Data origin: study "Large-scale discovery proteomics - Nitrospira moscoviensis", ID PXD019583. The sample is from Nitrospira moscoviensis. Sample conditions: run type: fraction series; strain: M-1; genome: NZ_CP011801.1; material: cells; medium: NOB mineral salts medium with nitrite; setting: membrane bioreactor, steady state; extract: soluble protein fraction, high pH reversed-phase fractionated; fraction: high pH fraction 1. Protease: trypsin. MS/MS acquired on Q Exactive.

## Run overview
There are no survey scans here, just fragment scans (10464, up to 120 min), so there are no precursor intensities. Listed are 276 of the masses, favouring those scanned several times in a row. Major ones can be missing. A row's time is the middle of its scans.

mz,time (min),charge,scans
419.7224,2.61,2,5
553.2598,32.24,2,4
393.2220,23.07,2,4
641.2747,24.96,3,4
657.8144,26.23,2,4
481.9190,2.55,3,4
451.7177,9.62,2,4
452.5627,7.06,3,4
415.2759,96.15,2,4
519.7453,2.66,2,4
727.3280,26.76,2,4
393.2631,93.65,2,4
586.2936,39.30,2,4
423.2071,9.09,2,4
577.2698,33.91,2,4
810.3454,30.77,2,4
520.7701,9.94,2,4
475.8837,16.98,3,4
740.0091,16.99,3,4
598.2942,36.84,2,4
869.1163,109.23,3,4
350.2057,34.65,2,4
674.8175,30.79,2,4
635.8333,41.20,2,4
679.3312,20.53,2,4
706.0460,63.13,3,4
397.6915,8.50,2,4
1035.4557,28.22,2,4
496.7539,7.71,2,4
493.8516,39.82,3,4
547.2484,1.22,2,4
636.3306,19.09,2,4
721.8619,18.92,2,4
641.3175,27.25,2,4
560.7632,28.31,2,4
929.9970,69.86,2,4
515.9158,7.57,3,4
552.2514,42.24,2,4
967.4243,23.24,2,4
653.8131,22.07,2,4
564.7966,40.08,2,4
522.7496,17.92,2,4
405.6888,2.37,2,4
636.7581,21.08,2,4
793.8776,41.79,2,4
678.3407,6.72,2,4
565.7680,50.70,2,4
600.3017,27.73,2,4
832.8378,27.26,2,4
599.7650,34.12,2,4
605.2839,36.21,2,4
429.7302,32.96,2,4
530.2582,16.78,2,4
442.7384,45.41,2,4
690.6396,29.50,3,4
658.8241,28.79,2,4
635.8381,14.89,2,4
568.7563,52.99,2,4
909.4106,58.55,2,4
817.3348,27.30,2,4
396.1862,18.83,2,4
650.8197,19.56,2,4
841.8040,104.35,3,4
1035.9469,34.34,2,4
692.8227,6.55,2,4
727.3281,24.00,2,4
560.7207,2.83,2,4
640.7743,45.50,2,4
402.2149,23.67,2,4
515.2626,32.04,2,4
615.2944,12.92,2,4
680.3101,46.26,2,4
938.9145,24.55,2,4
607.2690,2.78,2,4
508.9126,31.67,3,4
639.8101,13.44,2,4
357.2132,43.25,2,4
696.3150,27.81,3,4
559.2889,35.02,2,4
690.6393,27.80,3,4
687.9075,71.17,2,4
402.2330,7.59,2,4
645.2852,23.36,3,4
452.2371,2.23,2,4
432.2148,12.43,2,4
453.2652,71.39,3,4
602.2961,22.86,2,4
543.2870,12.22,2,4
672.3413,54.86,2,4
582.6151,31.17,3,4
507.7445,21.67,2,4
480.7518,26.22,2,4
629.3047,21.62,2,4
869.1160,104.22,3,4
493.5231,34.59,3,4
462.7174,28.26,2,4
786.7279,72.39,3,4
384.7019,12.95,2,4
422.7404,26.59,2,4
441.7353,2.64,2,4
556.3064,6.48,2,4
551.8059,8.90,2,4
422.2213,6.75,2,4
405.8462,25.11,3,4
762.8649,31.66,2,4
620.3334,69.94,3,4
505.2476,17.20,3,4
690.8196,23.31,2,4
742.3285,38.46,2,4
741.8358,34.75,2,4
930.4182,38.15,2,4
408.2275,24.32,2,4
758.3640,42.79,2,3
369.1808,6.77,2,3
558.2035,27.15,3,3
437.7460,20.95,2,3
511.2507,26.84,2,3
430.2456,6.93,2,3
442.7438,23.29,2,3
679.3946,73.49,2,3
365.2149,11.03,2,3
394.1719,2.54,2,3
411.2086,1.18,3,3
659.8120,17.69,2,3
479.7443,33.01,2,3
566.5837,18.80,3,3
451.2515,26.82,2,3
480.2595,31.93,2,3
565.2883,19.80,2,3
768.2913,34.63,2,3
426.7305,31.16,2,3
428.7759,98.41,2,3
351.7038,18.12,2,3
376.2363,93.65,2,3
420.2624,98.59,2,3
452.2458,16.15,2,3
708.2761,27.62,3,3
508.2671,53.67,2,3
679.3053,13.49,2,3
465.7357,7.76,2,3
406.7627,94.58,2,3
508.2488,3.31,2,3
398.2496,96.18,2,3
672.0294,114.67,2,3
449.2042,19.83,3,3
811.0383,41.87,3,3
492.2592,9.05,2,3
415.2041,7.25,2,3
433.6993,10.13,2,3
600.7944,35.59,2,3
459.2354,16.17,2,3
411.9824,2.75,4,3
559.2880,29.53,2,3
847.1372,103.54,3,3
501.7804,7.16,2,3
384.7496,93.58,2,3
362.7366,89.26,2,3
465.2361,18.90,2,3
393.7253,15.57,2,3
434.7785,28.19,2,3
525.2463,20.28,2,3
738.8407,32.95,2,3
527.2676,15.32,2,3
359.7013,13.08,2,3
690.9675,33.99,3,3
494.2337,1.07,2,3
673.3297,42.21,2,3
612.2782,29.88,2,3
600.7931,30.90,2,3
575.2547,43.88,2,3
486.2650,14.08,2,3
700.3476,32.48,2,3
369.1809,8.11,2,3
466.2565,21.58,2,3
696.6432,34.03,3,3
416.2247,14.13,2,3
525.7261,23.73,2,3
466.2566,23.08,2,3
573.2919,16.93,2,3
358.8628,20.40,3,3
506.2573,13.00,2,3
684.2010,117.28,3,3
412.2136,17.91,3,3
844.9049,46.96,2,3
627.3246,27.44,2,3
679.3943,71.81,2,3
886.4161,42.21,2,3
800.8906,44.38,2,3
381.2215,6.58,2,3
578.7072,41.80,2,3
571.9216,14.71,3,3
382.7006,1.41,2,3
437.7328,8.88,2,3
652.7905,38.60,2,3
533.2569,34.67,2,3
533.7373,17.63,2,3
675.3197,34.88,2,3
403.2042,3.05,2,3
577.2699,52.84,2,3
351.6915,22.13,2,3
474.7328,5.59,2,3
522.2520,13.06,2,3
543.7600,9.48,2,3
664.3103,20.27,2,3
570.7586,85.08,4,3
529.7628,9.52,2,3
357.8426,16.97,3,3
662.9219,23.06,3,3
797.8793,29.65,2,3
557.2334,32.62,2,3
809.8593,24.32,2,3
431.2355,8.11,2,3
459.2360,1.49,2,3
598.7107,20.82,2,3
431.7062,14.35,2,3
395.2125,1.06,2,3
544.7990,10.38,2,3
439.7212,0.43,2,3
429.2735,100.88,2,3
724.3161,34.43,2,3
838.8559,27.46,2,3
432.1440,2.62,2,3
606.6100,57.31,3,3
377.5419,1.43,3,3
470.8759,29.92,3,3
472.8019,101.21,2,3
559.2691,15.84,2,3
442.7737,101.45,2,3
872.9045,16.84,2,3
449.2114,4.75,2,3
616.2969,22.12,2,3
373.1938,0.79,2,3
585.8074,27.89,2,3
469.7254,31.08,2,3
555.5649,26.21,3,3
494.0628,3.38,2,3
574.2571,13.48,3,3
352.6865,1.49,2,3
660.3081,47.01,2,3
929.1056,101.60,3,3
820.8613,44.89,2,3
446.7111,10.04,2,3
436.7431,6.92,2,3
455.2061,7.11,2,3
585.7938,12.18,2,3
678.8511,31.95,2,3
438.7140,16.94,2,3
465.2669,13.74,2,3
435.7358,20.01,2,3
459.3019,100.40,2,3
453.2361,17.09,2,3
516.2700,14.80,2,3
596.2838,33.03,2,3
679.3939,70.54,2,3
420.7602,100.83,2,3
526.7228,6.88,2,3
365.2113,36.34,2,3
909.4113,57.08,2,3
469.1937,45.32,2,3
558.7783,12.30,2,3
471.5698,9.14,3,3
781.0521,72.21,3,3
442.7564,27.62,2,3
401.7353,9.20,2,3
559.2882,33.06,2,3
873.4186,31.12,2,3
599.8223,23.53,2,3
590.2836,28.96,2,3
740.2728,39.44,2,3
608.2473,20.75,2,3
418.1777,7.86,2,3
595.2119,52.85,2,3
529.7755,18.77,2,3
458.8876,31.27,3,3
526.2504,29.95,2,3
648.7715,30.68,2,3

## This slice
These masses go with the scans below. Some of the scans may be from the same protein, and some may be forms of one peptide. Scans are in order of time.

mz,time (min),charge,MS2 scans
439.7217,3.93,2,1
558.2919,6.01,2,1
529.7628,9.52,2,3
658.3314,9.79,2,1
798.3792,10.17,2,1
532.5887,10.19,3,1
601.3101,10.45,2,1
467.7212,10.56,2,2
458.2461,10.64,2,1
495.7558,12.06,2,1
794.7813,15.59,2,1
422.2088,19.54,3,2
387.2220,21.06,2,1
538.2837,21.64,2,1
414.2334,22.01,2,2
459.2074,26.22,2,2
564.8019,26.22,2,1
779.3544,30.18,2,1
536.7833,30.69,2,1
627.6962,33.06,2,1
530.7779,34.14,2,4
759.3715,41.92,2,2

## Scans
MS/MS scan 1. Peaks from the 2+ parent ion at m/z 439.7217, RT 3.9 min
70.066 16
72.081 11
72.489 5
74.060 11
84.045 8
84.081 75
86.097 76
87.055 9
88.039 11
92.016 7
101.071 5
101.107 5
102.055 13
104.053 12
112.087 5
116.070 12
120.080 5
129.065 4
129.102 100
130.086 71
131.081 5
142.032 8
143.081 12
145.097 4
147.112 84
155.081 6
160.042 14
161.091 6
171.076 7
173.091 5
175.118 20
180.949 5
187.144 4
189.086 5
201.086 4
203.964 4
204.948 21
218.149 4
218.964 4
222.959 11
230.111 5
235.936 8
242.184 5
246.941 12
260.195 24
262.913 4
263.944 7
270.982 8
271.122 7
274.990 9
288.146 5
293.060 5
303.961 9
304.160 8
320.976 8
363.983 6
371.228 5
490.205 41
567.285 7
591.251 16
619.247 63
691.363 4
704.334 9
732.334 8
Proposed sequence: MRSDELK, probability 45%
From: Uncharacterized protein (NITMOv2_1962, A0A0K2GBY4), if the peptide is right
Peak identities:
y1 147.11
y2 260.20
b2 288.15
b4 490.21
b5 619.25
b6 732.33
y1-H2O 129.10
y1-NH3 130.09
y2-H2O 242.18
y3-H2O 371.23
b2-NH3 271.12
a5 591.25
a6 704.33
Imm-E-H2O 84.05
Imm-K-NH3 84.08
Imm-L/I 86.10
Imm-D 88.04
Imm-K 101.11
Imm-E 102.06
Imm-M 104.05
Imm-R-NH3 112.09

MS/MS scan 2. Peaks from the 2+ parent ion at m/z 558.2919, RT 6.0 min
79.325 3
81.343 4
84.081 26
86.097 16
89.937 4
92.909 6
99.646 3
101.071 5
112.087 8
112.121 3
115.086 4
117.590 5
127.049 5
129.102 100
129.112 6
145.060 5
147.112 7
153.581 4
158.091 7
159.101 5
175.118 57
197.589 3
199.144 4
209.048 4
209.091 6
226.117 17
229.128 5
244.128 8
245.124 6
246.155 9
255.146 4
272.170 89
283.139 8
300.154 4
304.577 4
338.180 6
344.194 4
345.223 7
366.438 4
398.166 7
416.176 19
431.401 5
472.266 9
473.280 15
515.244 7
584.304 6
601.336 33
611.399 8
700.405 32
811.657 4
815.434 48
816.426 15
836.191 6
Proposed sequence: GDKDVQQVAR, probability 99%
From: Tryptophan synthase beta chain (trpB, A0A0K2GDL4)
Peak identities:
y1 175.12
y2 246.16
y3 345.22
y4 473.28
y5 601.34
y6 700.41
y7 815.43
y8++ 472.27
b4 416.18
b5 515.24
y1-NH3 158.09
y2-NH3 229.13
b3-H2O 283.14
b4-H2O 398.17
a2 145.06
Imm-K-NH3 84.08
Imm-Q 101.07
Imm-R-NH3 112.09
Imm-R 129.11

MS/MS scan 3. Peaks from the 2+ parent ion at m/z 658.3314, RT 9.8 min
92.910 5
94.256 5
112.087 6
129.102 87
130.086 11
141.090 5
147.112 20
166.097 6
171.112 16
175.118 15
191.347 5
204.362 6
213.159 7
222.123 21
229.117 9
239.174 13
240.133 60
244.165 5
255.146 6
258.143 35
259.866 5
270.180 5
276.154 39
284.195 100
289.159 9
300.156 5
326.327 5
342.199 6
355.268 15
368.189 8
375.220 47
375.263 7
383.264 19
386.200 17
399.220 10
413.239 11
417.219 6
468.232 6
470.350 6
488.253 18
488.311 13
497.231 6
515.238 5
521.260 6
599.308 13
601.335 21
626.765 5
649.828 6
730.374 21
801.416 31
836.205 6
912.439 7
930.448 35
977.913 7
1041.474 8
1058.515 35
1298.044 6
Proposed sequence: EKQEAEIAQNR, probability 99%
From: Peptide chain release factor 1 (prfA, A0A0K2G8F6)
Peak identities:
y1 175.12
y2 289.16
y3 417.22
y4 488.25
y5 601.34
y6 730.37
y7 801.42
y8 930.45
y9 1058.52
b2 258.14
b3 386.20
b4 515.24
y8-H2O 912.44
y9-NH3 1041.47
b2-H2O 240.13
b3-H2O 368.19
b4-H2O 497.23
precursor-NH3++ 649.83
Imm-R-NH3 112.09

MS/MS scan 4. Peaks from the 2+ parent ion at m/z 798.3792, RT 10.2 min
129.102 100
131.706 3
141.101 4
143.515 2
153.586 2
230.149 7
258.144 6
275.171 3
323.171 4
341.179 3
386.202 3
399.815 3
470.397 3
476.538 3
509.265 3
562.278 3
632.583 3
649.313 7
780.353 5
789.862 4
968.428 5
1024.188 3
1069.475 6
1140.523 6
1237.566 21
Proposed sequence: ETKPATSTMSGTEQK, probability 99%
From: Uncharacterized protein (NITMOv2_1068, A0A0K2G9G8)
Peak identities:
y2 275.17
y5 562.28
y6 649.31
y7 780.35
y9 968.43
y10 1069.48
y11 1140.52
y12 1237.57
y1-H2O 129.10
y2-NH3 258.14
y3-H2O 386.20
b3-H2O 341.18
b5-H2O 509.27
precursor-NH3++ 789.86

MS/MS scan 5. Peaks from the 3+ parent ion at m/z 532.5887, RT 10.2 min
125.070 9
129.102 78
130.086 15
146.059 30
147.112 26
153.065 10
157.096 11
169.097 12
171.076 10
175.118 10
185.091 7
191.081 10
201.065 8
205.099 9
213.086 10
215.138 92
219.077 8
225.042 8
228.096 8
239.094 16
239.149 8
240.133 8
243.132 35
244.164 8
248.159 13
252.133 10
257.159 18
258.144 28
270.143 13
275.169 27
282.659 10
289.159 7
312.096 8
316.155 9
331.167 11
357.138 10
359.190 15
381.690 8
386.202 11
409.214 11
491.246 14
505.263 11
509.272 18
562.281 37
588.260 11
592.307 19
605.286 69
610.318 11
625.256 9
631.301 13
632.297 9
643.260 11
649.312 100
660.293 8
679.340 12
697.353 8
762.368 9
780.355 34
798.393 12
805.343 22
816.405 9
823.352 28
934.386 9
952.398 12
The same neutral mass as scan 4, at another charge and at about the same time. The peaks in common include scan 4's y2, y5, y6 and y7.
Proposed sequence: ETKPATSTMSGTEQK, probability 99%
From: Uncharacterized protein (NITMOv2_1068, A0A0K2G9G8)
Peak identities:
y1 147.11
y2 275.17
y4 505.26
y5 562.28
y6 649.31
y7 780.36
b3 359.19
b8 816.41
y1-H2O 129.10
y1-NH3 130.09
y2-H2O 257.16
y2-NH3 258.14
y3-H2O 386.20
y6-H2O 631.30
y6-H2O++ 316.16
b2-H2O 213.09
b5-H2O 509.27
b6-H2O 610.32
b7-H2O 697.35
b8-H2O 798.39
b12-NH3++ 588.26
internal PAT-H2O 252.13
internal PAT 270.14

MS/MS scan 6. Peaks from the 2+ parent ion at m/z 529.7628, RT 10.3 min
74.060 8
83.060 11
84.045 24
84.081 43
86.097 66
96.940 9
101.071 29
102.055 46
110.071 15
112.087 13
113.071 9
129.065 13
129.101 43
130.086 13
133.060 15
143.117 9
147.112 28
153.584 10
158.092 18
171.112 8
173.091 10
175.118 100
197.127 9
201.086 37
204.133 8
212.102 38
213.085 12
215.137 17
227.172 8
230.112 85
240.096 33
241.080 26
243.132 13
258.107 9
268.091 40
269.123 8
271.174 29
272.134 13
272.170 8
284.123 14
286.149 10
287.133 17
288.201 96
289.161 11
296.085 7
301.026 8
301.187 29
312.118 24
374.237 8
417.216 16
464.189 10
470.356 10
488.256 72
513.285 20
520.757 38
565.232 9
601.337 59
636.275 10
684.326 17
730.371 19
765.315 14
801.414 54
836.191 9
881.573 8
Against scan 3, this peptide measures about 257.14 Da lighter. The peaks in common include that scan's y1, y2, y3, y4, y5, y6 and y7. Shifted by that mass: scan 3's b4 to 258.11 (b2 here).
Proposed sequence: QEAEIAQNR, probability 99%
From: Peptide chain release factor 1 (prfA, A0A0K2G8F6)
Peak identities:
y1 175.12
y2 289.16
y3 417.22
y4 488.26
y5 601.34
y6 730.37
y7 801.41
b2 258.11
y1-NH3 158.09
y2-NH3 272.13
b2-H2O 240.10
b2-NH3 241.08
b3-NH3 312.12
a1 101.07
a2 230.11
precursor-H2O++ 520.76
internal EA-CO 173.09
internal EA 201.09
internal EI-CO 215.14
internal EI 243.13
Imm-E-H2O 84.05
Imm-L/I 86.10
Imm-E 102.06
Imm-R-NH3 112.09

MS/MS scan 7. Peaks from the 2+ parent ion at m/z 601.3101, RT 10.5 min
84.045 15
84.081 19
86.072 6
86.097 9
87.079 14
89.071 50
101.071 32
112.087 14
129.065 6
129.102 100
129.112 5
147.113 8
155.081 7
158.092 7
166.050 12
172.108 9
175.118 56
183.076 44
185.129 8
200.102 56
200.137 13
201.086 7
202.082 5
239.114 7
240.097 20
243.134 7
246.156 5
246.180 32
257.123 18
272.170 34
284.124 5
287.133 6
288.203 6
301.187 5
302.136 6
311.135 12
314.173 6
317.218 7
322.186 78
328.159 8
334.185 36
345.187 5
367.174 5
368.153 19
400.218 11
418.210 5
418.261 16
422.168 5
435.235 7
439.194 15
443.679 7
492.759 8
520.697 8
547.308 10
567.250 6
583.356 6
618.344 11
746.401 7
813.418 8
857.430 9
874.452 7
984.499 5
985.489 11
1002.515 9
Proposed sequence: AQQQQAETAKV, probability 99%
From: Peptide chain release factor 1 (prfA, A0A0K2G8F6)
Peak identities:
y2 246.18
y3 317.22
y4 418.26
y5 547.31
y6 618.34
y7 746.40
y8 874.45
y9 1002.52
b2 200.10
b3 328.16
y8-NH3 857.43
y9-H2O 984.50
y9-NH3 985.49
y9-H2O++ 492.76
b2-NH3 183.08
b3-NH3 311.14
b4-NH3 439.19
b5-NH3 567.25
a2 172.11
internal AET-H2O 284.12
internal TAK 301.19
internal AET 302.14
Imm-E-H2O 84.05
Imm-K-NH3 84.08
Imm-Q 101.07

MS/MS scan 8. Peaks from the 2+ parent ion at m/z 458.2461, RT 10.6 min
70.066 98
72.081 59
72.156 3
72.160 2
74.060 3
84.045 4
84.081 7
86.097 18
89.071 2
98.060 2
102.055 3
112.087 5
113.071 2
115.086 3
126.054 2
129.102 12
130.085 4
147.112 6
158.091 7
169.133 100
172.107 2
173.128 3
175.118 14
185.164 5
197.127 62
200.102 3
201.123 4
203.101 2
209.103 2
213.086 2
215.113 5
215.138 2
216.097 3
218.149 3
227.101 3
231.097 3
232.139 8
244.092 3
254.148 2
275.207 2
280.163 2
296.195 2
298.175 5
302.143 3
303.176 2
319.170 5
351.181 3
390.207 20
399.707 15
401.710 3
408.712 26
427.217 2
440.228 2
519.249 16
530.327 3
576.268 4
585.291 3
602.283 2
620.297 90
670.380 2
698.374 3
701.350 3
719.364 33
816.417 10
Proposed sequence: VPVTEASGR, probability 99%
From: Peptide chain release factor 1 (prfA, A0A0K2G8F6)
Peak identities:
y1 175.12
y2 232.14
y3 319.17
y4 390.21
y5 519.25
y6 620.30
y7 719.36
y8 816.42
y8++ 408.71
b2 197.13
b3 296.20
y1-NH3 158.09
y2-NH3 215.11
y3-NH3 302.14
y6-H2O 602.28
y7-H2O 701.35
y7-H2O++ 351.18
y8-H2O++ 399.71
a2 169.13
internal VT-CO 173.13
internal VT 201.12
internal TE-CO 203.10
internal TE-H2O 213.09
internal ASG 216.10
internal TE 231.10
internal PVT-H2O 280.16
internal PVT 298.18
internal PVTE 427.22
Imm-P 70.07
Imm-V 72.08
Imm-T 74.06
Imm-E-H2O 84.05
Imm-E 102.06
Imm-R-NH3 112.09

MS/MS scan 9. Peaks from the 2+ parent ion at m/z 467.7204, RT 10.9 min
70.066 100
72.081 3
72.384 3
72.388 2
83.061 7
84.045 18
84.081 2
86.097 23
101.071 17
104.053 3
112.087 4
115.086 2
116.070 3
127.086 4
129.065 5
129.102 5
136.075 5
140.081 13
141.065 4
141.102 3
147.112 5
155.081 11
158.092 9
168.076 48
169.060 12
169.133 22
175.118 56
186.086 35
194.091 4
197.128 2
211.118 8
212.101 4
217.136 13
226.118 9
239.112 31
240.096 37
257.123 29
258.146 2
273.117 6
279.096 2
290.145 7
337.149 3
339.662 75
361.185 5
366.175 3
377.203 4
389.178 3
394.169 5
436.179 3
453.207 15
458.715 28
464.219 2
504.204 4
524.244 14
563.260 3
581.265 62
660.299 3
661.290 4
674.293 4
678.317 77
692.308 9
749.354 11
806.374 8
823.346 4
Proposed sequence: QGAPGAYDR, probability 99%
From: Nitroreductase (NITMOv2_0027, A0A0K2G684)
Peak identities:
y1 175.12
y2 290.15
y3 453.21
y4 524.24
y5 581.27
y6 678.32
y6++ 339.66
y7 749.35
y8 806.37
b2 186.09
b3 257.12
y2-NH3 273.12
y3-NH3 436.18
y5-H2O 563.26
y6-NH3 661.29
y7-H2O++ 366.18
b2-H2O 168.08
b2-NH3 169.06
b3-H2O 239.11
b3-NH3 240.10
b4-NH3 337.15
b5-NH3 394.17
b6-H2O 464.22
a1 101.07
a2 158.09
precursor-H2O++ 458.72
internal PG-CO 127.09
internal GA 129.07
internal PG 155.08
internal GAP 226.12
internal YD 279.10
internal PGAY 389.18
internal PGAYD 504.20
Imm-P 70.07
Imm-Q-NH3 84.05
Imm-R-NH3 112.09
Imm-Y 136.08

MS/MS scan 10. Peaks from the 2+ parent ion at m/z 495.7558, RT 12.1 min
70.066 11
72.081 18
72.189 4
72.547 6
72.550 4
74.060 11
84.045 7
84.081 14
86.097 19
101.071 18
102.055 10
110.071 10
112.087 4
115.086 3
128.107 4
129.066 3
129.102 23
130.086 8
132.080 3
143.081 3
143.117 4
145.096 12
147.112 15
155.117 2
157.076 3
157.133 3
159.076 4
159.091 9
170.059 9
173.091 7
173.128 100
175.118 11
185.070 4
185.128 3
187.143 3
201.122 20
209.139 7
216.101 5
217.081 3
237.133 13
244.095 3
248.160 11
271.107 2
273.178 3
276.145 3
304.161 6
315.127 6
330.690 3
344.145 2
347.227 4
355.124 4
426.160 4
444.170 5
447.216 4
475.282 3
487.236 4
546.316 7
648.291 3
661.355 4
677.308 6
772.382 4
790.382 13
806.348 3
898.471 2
Proposed sequence: TVEDAGAVTK, probability 99%
From: BioF2-like acetyltransferase domain-containing protein (NITMOv2_3382, A0A0K2GFZ2)
Peak identities:
y1 147.11
y2 248.16
y3 347.23
y5 475.28
y6 546.32
y7 661.36
y8 790.38
b2 201.12
y1-H2O 129.10
y1-NH3 130.09
y8-H2O 772.38
a1 74.06
a2 173.13
precursor-NH3++ 487.24
internal AG-CO 101.07
internal AG 129.07
internal DAGA 315.13
internal VED 344.15
Imm-V 72.08
Imm-E-H2O 84.05
Imm-K-NH3 84.08
Imm-E 102.06

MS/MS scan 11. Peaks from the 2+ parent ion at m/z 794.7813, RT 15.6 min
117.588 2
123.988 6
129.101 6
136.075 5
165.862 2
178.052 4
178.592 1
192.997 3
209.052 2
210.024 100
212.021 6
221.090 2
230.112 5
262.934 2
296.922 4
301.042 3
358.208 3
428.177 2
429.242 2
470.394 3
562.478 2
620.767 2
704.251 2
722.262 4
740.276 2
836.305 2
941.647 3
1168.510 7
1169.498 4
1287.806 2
Proposed sequence: not identified

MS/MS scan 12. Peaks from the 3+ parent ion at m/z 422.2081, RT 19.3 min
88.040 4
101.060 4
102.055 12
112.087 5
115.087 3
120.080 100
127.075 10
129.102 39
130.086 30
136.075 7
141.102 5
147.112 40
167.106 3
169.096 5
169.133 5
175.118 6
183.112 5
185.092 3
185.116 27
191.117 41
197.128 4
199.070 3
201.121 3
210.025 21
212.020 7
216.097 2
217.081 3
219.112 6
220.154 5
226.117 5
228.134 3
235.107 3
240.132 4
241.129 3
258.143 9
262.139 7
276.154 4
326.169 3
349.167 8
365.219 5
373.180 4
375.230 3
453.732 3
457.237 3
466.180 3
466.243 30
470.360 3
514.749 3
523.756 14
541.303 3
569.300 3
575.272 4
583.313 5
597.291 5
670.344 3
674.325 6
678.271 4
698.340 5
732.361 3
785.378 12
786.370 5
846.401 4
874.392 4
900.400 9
Proposed sequence: AFDTRPVESDK, probability 99%
From: Nitroreductase (NITMOv2_0027, A0A0K2G684)
Peak identities:
y1 147.11
y2 262.14
y3 349.17
y6 674.33
y8++ 466.24
y9++ 523.76
y10++ 597.29
b2 219.11
y1-H2O 129.10
y1-NH3 130.09
y8-H2O++ 457.24
y9-H2O++ 514.75
a2 191.12
internal PV-CO 169.13
internal PV 197.13
internal DT-H2O 199.07
internal DT 217.08
internal PVE 326.17
internal DTR 373.18
Imm-D 88.04
Imm-E 102.06
Imm-R-NH3 112.09
Imm-F 120.08

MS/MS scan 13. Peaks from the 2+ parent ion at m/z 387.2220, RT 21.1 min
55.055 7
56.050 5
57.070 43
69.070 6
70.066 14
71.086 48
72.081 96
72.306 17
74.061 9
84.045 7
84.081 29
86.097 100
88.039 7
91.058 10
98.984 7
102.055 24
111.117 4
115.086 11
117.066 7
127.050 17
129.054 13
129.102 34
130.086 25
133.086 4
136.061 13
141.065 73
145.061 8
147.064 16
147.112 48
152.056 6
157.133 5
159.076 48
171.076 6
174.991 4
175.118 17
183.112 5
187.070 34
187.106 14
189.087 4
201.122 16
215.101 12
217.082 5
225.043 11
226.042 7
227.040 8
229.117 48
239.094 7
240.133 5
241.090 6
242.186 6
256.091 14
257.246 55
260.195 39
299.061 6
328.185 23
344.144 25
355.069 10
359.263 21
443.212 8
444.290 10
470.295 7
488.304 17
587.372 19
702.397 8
Proposed sequence: ADVEVLK, probability 99%
From: Putative Heavy metal efflux system, outer membrane lipoprotein (NITMOv2_2614, A0A0K2GEK0)
Peak identities:
y1 147.11
y2 260.20
y3 359.26
y4 488.30
y5 587.37
y6 702.40
b2 187.07
y1-H2O 129.10
y1-NH3 130.09
y2-H2O 242.19
y4-H2O 470.30
a2 159.08
internal VEV 328.19
internal DVE 344.14
internal DVEV 443.21
Imm-V 72.08
Imm-E-H2O 84.05
Imm-K-NH3 84.08
Imm-L/I 86.10
Imm-D 88.04
Imm-E 102.06

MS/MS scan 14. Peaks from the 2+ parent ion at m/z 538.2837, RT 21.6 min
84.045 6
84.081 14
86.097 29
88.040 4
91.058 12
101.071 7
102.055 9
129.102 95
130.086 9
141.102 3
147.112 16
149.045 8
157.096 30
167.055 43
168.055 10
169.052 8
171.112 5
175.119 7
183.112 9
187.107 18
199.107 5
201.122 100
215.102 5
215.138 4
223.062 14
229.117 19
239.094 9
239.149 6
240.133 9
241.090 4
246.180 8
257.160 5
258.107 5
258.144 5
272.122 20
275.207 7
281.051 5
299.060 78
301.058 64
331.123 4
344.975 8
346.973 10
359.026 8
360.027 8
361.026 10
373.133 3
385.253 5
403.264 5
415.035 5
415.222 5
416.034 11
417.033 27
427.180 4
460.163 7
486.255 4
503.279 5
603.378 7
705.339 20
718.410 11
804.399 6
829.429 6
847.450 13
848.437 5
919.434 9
Proposed sequence: DLEDSIQKK, probability 99%
From: Rhodanese domain-containing protein (NITMOv2_1005, A0A0K2GA36)
Peak identities:
y1 147.11
y2 275.21
y3 403.26
y5 603.38
y6 718.41
y7 847.45
b2 229.12
y1-H2O 129.10
y1-NH3 130.09
y3-H2O 385.25
y7-H2O 829.43
y7-H2O++ 415.22
a1 88.04
a2 201.12
Imm-E-H2O 84.05
Imm-K-NH3 84.08
Imm-L/I 86.10
Imm-Q 101.07
Imm-E 102.06
Apparently also in the isolation window: GVDVSDQEVK (2+, m/z 538.26): b2 157.10, y2 246.18, b3 272.12, y4 503.28, y6 705.34, y8 919.43

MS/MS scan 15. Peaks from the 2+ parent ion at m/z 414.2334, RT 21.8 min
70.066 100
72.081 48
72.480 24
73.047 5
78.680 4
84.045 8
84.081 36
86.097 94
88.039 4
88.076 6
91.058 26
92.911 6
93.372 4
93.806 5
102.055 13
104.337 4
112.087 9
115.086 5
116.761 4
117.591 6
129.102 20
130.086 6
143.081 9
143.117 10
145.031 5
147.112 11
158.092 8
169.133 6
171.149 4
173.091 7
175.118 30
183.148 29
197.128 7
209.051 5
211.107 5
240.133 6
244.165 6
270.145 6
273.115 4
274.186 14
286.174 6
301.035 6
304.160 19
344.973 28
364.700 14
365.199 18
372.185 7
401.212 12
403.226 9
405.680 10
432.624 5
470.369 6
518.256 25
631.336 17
Proposed sequence: VPIDEVR, probability 99%
From: Uncharacterized protein (NITMOv2_3356, A0A0K2GFL3)
Peak identities:
y1 175.12
y2 274.19
y3 403.23
y4 518.26
y5 631.34
y6++ 364.70
b2 197.13
y1-NH3 158.09
a2 169.13
Imm-P 70.07
Imm-V 72.08
Imm-E-H2O 84.05
Imm-L/I 86.10
Imm-D 88.04
Imm-E 102.06
Imm-R-NH3 112.09

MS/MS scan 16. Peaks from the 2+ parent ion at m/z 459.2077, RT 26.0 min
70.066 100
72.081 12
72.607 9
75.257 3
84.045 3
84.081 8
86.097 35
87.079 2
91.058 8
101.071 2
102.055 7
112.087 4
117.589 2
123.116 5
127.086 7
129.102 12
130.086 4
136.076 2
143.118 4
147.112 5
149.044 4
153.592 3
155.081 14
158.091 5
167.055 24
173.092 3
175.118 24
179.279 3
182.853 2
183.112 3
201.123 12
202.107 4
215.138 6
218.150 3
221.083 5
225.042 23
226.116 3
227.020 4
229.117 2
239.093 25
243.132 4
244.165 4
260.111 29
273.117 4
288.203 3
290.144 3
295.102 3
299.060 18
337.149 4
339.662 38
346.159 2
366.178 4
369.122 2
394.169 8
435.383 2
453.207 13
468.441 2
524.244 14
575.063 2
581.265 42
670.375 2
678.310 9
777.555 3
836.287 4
Relative to scan 9, this peptide measures about 17.03 Da lighter. The peaks in common include scan 9's y1, y2, y3, y4, y5 and y6++.
Proposed sequence: (-17.03)-QGAPGAYDR, probability 99%
From: Nitroreductase (NITMOv2_0027, A0A0K2G684)
Peak identities:
y1 175.12
y2 290.14
y3 453.21
y4 524.24
y5 581.27
y6++ 339.66
b4 337.15
b5 394.17
y1-NH3 158.09
y2-NH3 273.12
y7-H2O++ 366.18
a1 84.05
internal PG-CO 127.09
internal PG 155.08
internal GAP 226.12
Imm-P 70.07
Imm-Q 101.07
Imm-R-NH3 112.09
Imm-Y 136.08

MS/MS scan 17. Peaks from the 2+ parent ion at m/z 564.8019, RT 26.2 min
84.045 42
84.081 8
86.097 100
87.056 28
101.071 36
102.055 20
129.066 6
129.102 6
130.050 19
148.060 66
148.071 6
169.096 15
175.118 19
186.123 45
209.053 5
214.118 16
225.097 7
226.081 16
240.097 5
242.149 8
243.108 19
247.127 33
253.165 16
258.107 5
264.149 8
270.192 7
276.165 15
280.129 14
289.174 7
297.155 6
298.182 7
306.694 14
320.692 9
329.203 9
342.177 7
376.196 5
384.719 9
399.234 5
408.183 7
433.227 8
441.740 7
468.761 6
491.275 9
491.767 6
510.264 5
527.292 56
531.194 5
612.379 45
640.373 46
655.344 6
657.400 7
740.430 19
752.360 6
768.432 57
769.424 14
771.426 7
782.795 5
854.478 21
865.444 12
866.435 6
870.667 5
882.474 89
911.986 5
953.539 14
Proposed sequence: IREQIQNVE, probability 99%
From: Stress-induced protein (NITMOv2_2080, A0A0K2GD28)
Peak identities:
y1 148.06
y2 247.13
b2 270.19
b3 399.23
b4 527.29
b4++ 264.15
b5 640.37
b5++ 320.69
b6 768.43
b6++ 384.72
b7 882.47
b7++ 441.74
b8++ 491.28
y1-H2O 130.05
b2-NH3 253.17
b4-NH3 510.26
b7-NH3 865.44
b7-NH3++ 433.23
a5 612.38
a7 854.48
internal NV-CO 186.12
internal NV 214.12
internal EQ-H2O 240.10
internal QI 242.15
internal QN 243.11
internal EQ 258.11
internal QNV 342.18
Imm-E-H2O 84.05
Imm-L/I 86.10
Imm-N 87.06
Imm-Q 101.07
Imm-E 102.06

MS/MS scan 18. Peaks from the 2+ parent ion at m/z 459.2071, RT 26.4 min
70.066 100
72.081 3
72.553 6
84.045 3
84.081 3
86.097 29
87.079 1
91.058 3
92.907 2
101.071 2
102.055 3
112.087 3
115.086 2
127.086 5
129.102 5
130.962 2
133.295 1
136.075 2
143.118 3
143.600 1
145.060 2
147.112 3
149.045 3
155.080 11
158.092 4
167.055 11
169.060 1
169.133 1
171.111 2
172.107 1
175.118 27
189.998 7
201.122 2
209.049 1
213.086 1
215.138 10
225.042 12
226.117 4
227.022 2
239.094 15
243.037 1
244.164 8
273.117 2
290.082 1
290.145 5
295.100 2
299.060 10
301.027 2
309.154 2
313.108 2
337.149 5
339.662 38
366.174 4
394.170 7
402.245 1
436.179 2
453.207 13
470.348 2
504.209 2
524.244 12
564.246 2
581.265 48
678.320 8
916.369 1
The same precursor as scan 16 and at about the same time. Shared peaks include that scan's b4, b5, y1, y2, y3, y4, y5 and y6++.
Proposed sequence: (-17.03)-QGAPGAYDR, probability 99%
From: Nitroreductase (NITMOv2_0027, A0A0K2G684)
Peak identities:
y1 175.12
y2 290.15
y3 453.21
y4 524.24
y5 581.27
y6 678.32
y6++ 339.66
b2 169.06
b4 337.15
b5 394.17
y1-NH3 158.09
y2-NH3 273.12
y3-NH3 436.18
y7-H2O++ 366.17
a1 84.05
a4 309.15
internal PG-CO 127.09
internal PG 155.08
internal GAP 226.12
internal PGAYD 504.21
Imm-P 70.07
Imm-Q 101.07
Imm-R-NH3 112.09
Imm-Y 136.08

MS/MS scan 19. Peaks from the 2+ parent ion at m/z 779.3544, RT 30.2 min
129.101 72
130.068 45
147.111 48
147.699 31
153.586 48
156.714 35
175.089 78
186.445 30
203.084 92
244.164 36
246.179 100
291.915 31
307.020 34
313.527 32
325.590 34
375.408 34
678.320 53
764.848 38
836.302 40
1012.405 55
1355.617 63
Proposed sequence: none found

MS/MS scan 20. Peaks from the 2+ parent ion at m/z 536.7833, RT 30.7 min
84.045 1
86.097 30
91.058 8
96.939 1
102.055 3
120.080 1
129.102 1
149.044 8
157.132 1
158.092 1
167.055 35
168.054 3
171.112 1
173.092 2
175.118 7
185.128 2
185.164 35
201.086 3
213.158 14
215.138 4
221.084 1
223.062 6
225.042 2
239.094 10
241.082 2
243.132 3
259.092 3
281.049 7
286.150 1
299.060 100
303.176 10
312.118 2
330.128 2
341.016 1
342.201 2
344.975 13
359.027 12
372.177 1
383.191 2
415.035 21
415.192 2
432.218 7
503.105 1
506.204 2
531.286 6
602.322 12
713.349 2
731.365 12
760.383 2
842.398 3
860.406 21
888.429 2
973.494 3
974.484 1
Proposed sequence: VLEEAVEGAR, probability 99%
From: General secretion pathway protein F (gspF, A0A0K2GC48)
Peak identities:
y1 175.12
y3 303.18
y4 432.22
y5 531.29
y6 602.32
y7 731.37
y8 860.41
y9 973.49
b2 213.16
b3 342.20
y1-NH3 158.09
y3-NH3 286.15
y4-NH3 415.19
y7-H2O 713.35
y8-H2O 842.40
a2 185.16
internal EEA-H2O 312.12
internal EEA 330.13
internal LEE 372.18
Imm-E-H2O 84.05
Imm-L/I 86.10
Imm-E 102.06

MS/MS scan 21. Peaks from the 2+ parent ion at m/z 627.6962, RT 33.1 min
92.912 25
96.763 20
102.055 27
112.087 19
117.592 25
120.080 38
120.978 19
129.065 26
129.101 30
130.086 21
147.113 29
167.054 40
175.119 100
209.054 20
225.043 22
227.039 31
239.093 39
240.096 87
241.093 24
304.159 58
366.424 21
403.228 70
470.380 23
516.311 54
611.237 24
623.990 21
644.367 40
Proposed sequence: no reliable match

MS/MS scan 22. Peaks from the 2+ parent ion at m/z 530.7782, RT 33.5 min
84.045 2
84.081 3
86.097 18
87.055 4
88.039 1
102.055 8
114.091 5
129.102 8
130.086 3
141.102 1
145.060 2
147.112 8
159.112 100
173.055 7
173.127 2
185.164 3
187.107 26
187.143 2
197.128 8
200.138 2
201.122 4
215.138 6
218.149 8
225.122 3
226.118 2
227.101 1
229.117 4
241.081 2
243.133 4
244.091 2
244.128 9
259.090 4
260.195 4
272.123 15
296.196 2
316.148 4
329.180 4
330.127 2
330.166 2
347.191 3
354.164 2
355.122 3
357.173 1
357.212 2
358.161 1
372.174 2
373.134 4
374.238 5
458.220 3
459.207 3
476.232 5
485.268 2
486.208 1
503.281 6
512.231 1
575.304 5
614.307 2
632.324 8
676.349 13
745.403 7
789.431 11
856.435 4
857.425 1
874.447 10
Proposed sequence: SVELEENLK, probability 99%
From: UTP--glucose-1-phosphate uridylyltransferase (galU, A0A0K2GG59)
Peak identities:
y1 147.11
y2 260.20
y3 374.24
y4 503.28
y5 632.32
y6 745.40
y7 874.45
b2 187.11
b3 316.15
y1-H2O 129.10
y1-NH3 130.09
y3-NH3 357.21
y4-H2O 485.27
y5-H2O 614.31
y7-H2O 856.44
y7-NH3 857.43
a2 159.11
internal VE-CO 201.12
internal EL-CO 215.14
internal EL-H2O 225.12
internal VE 229.12
internal EE-H2O 241.08
internal EL 243.13
internal EN 244.09
internal EE 259.09
internal ELE-H2O 354.16
internal EEN-H2O 355.12
internal ENL 357.17
internal ELE 372.17
internal EEN 373.13
Imm-E-H2O 84.05
Imm-K-NH3 84.08
Imm-L/I 86.10
Imm-N 87.06
Imm-E 102.06

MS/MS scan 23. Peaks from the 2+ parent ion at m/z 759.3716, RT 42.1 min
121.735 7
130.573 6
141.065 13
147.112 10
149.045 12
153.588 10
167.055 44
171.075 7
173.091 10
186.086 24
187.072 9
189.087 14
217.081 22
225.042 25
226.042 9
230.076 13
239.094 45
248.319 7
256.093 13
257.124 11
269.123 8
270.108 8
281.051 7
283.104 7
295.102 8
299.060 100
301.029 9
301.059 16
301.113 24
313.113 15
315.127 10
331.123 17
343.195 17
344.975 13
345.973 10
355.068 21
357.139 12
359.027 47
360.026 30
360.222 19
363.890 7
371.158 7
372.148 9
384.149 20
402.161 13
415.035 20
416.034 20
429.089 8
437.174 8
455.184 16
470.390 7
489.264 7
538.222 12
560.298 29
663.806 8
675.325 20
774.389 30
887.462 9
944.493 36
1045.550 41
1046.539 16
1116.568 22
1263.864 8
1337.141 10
Proposed sequence: TDGGAATGIVDAENVK, probability 99%
From: General secretion pathway protein F (gspF, A0A0K2GC48)
Peak identities:
y1 147.11
y3 360.22
y4 489.26
y5 560.30
y6 675.33
y7 774.39
y8 887.46
y9 944.49
y10 1045.55
y11 1116.57
b2 217.08
b4 331.12
b5 402.16
y3-NH3 343.20
b3-H2O 256.09
b4-H2O 313.11
b5-H2O 384.15
b6-H2O 455.18
a2 189.09
internal GGA 186.09
internal DGG 230.08
internal GGAA 257.12
internal DGGA 301.11
internal AEN 315.13

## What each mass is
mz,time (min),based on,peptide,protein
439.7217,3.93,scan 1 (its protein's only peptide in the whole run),MRSDELK (only a guess),"Uncharacterized protein (A0A0K2GBY4), if the peptide is right (rests on one peptide)"
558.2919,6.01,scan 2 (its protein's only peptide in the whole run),GDKDVQQVAR,trpB (rests on one peptide)
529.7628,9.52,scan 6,QEAEIAQNR,prfA
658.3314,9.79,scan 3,EKQEAEIAQNR,prfA
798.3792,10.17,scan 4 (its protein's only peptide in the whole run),ETKPATSTMSGTEQK,Uncharacterized protein (A0A0K2G9G8) (rests on one peptide)
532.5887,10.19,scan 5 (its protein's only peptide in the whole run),ETKPATSTMSGTEQK,Uncharacterized protein (A0A0K2G9G8) (rests on one peptide)
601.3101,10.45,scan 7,AQQQQAETAKV,prfA
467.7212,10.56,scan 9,QGAPGAYDR,Nitroreductase (A0A0K2G684)
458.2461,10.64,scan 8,VPVTEASGR,prfA
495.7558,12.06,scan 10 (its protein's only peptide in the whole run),TVEDAGAVTK,BioF2-like acetyltransferase domain-containing protein (A0A0K2GFZ2) (rests on one peptide)
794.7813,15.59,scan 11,unknown,-
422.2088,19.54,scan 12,AFDTRPVESDK,Nitroreductase (A0A0K2G684)
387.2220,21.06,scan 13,ADVEVLK,"Putative Heavy metal efflux system, outer membrane lipoprotein (A0A0K2GEK0)"
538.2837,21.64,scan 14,DLEDSIQKK,Rhodanese domain-containing protein (A0A0K2GA36)
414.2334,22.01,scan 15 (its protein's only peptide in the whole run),VPIDEVR,Uncharacterized protein (A0A0K2GFL3) (rests on one peptide)
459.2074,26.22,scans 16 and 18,(-17.03)-QGAPGAYDR,Nitroreductase (A0A0K2G684)
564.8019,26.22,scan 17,IREQIQNVE,Stress-induced protein (A0A0K2GD28)
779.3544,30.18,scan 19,unknown,-
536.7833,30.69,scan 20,VLEEAVEGAR,gspF
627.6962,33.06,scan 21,unknown,-
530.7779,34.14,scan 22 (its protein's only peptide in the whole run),SVELEENLK,galU (rests on one peptide)
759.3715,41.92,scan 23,TDGGAATGIVDAENVK,gspF

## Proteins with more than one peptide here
- Scans 3, 6, 7 and 8: 4 peptides of Peptide chain release factor 1 (prfA, A0A0K2G8F6). These scans cover residues 191-199, 287-297 and 349-359 of its 359 residues.
- Scans 9, 12, 16 and 18: 2 peptides of Nitroreductase (NITMOv2_0027, A0A0K2G684). These scans cover residues 23-33 and 60-68 of its 197 residues.
- Scans 20 and 23: 2 peptides of General secretion pathway protein F (gspF, A0A0K2GC48). These scans cover residues 11-26 and 308-317 of its 410 residues.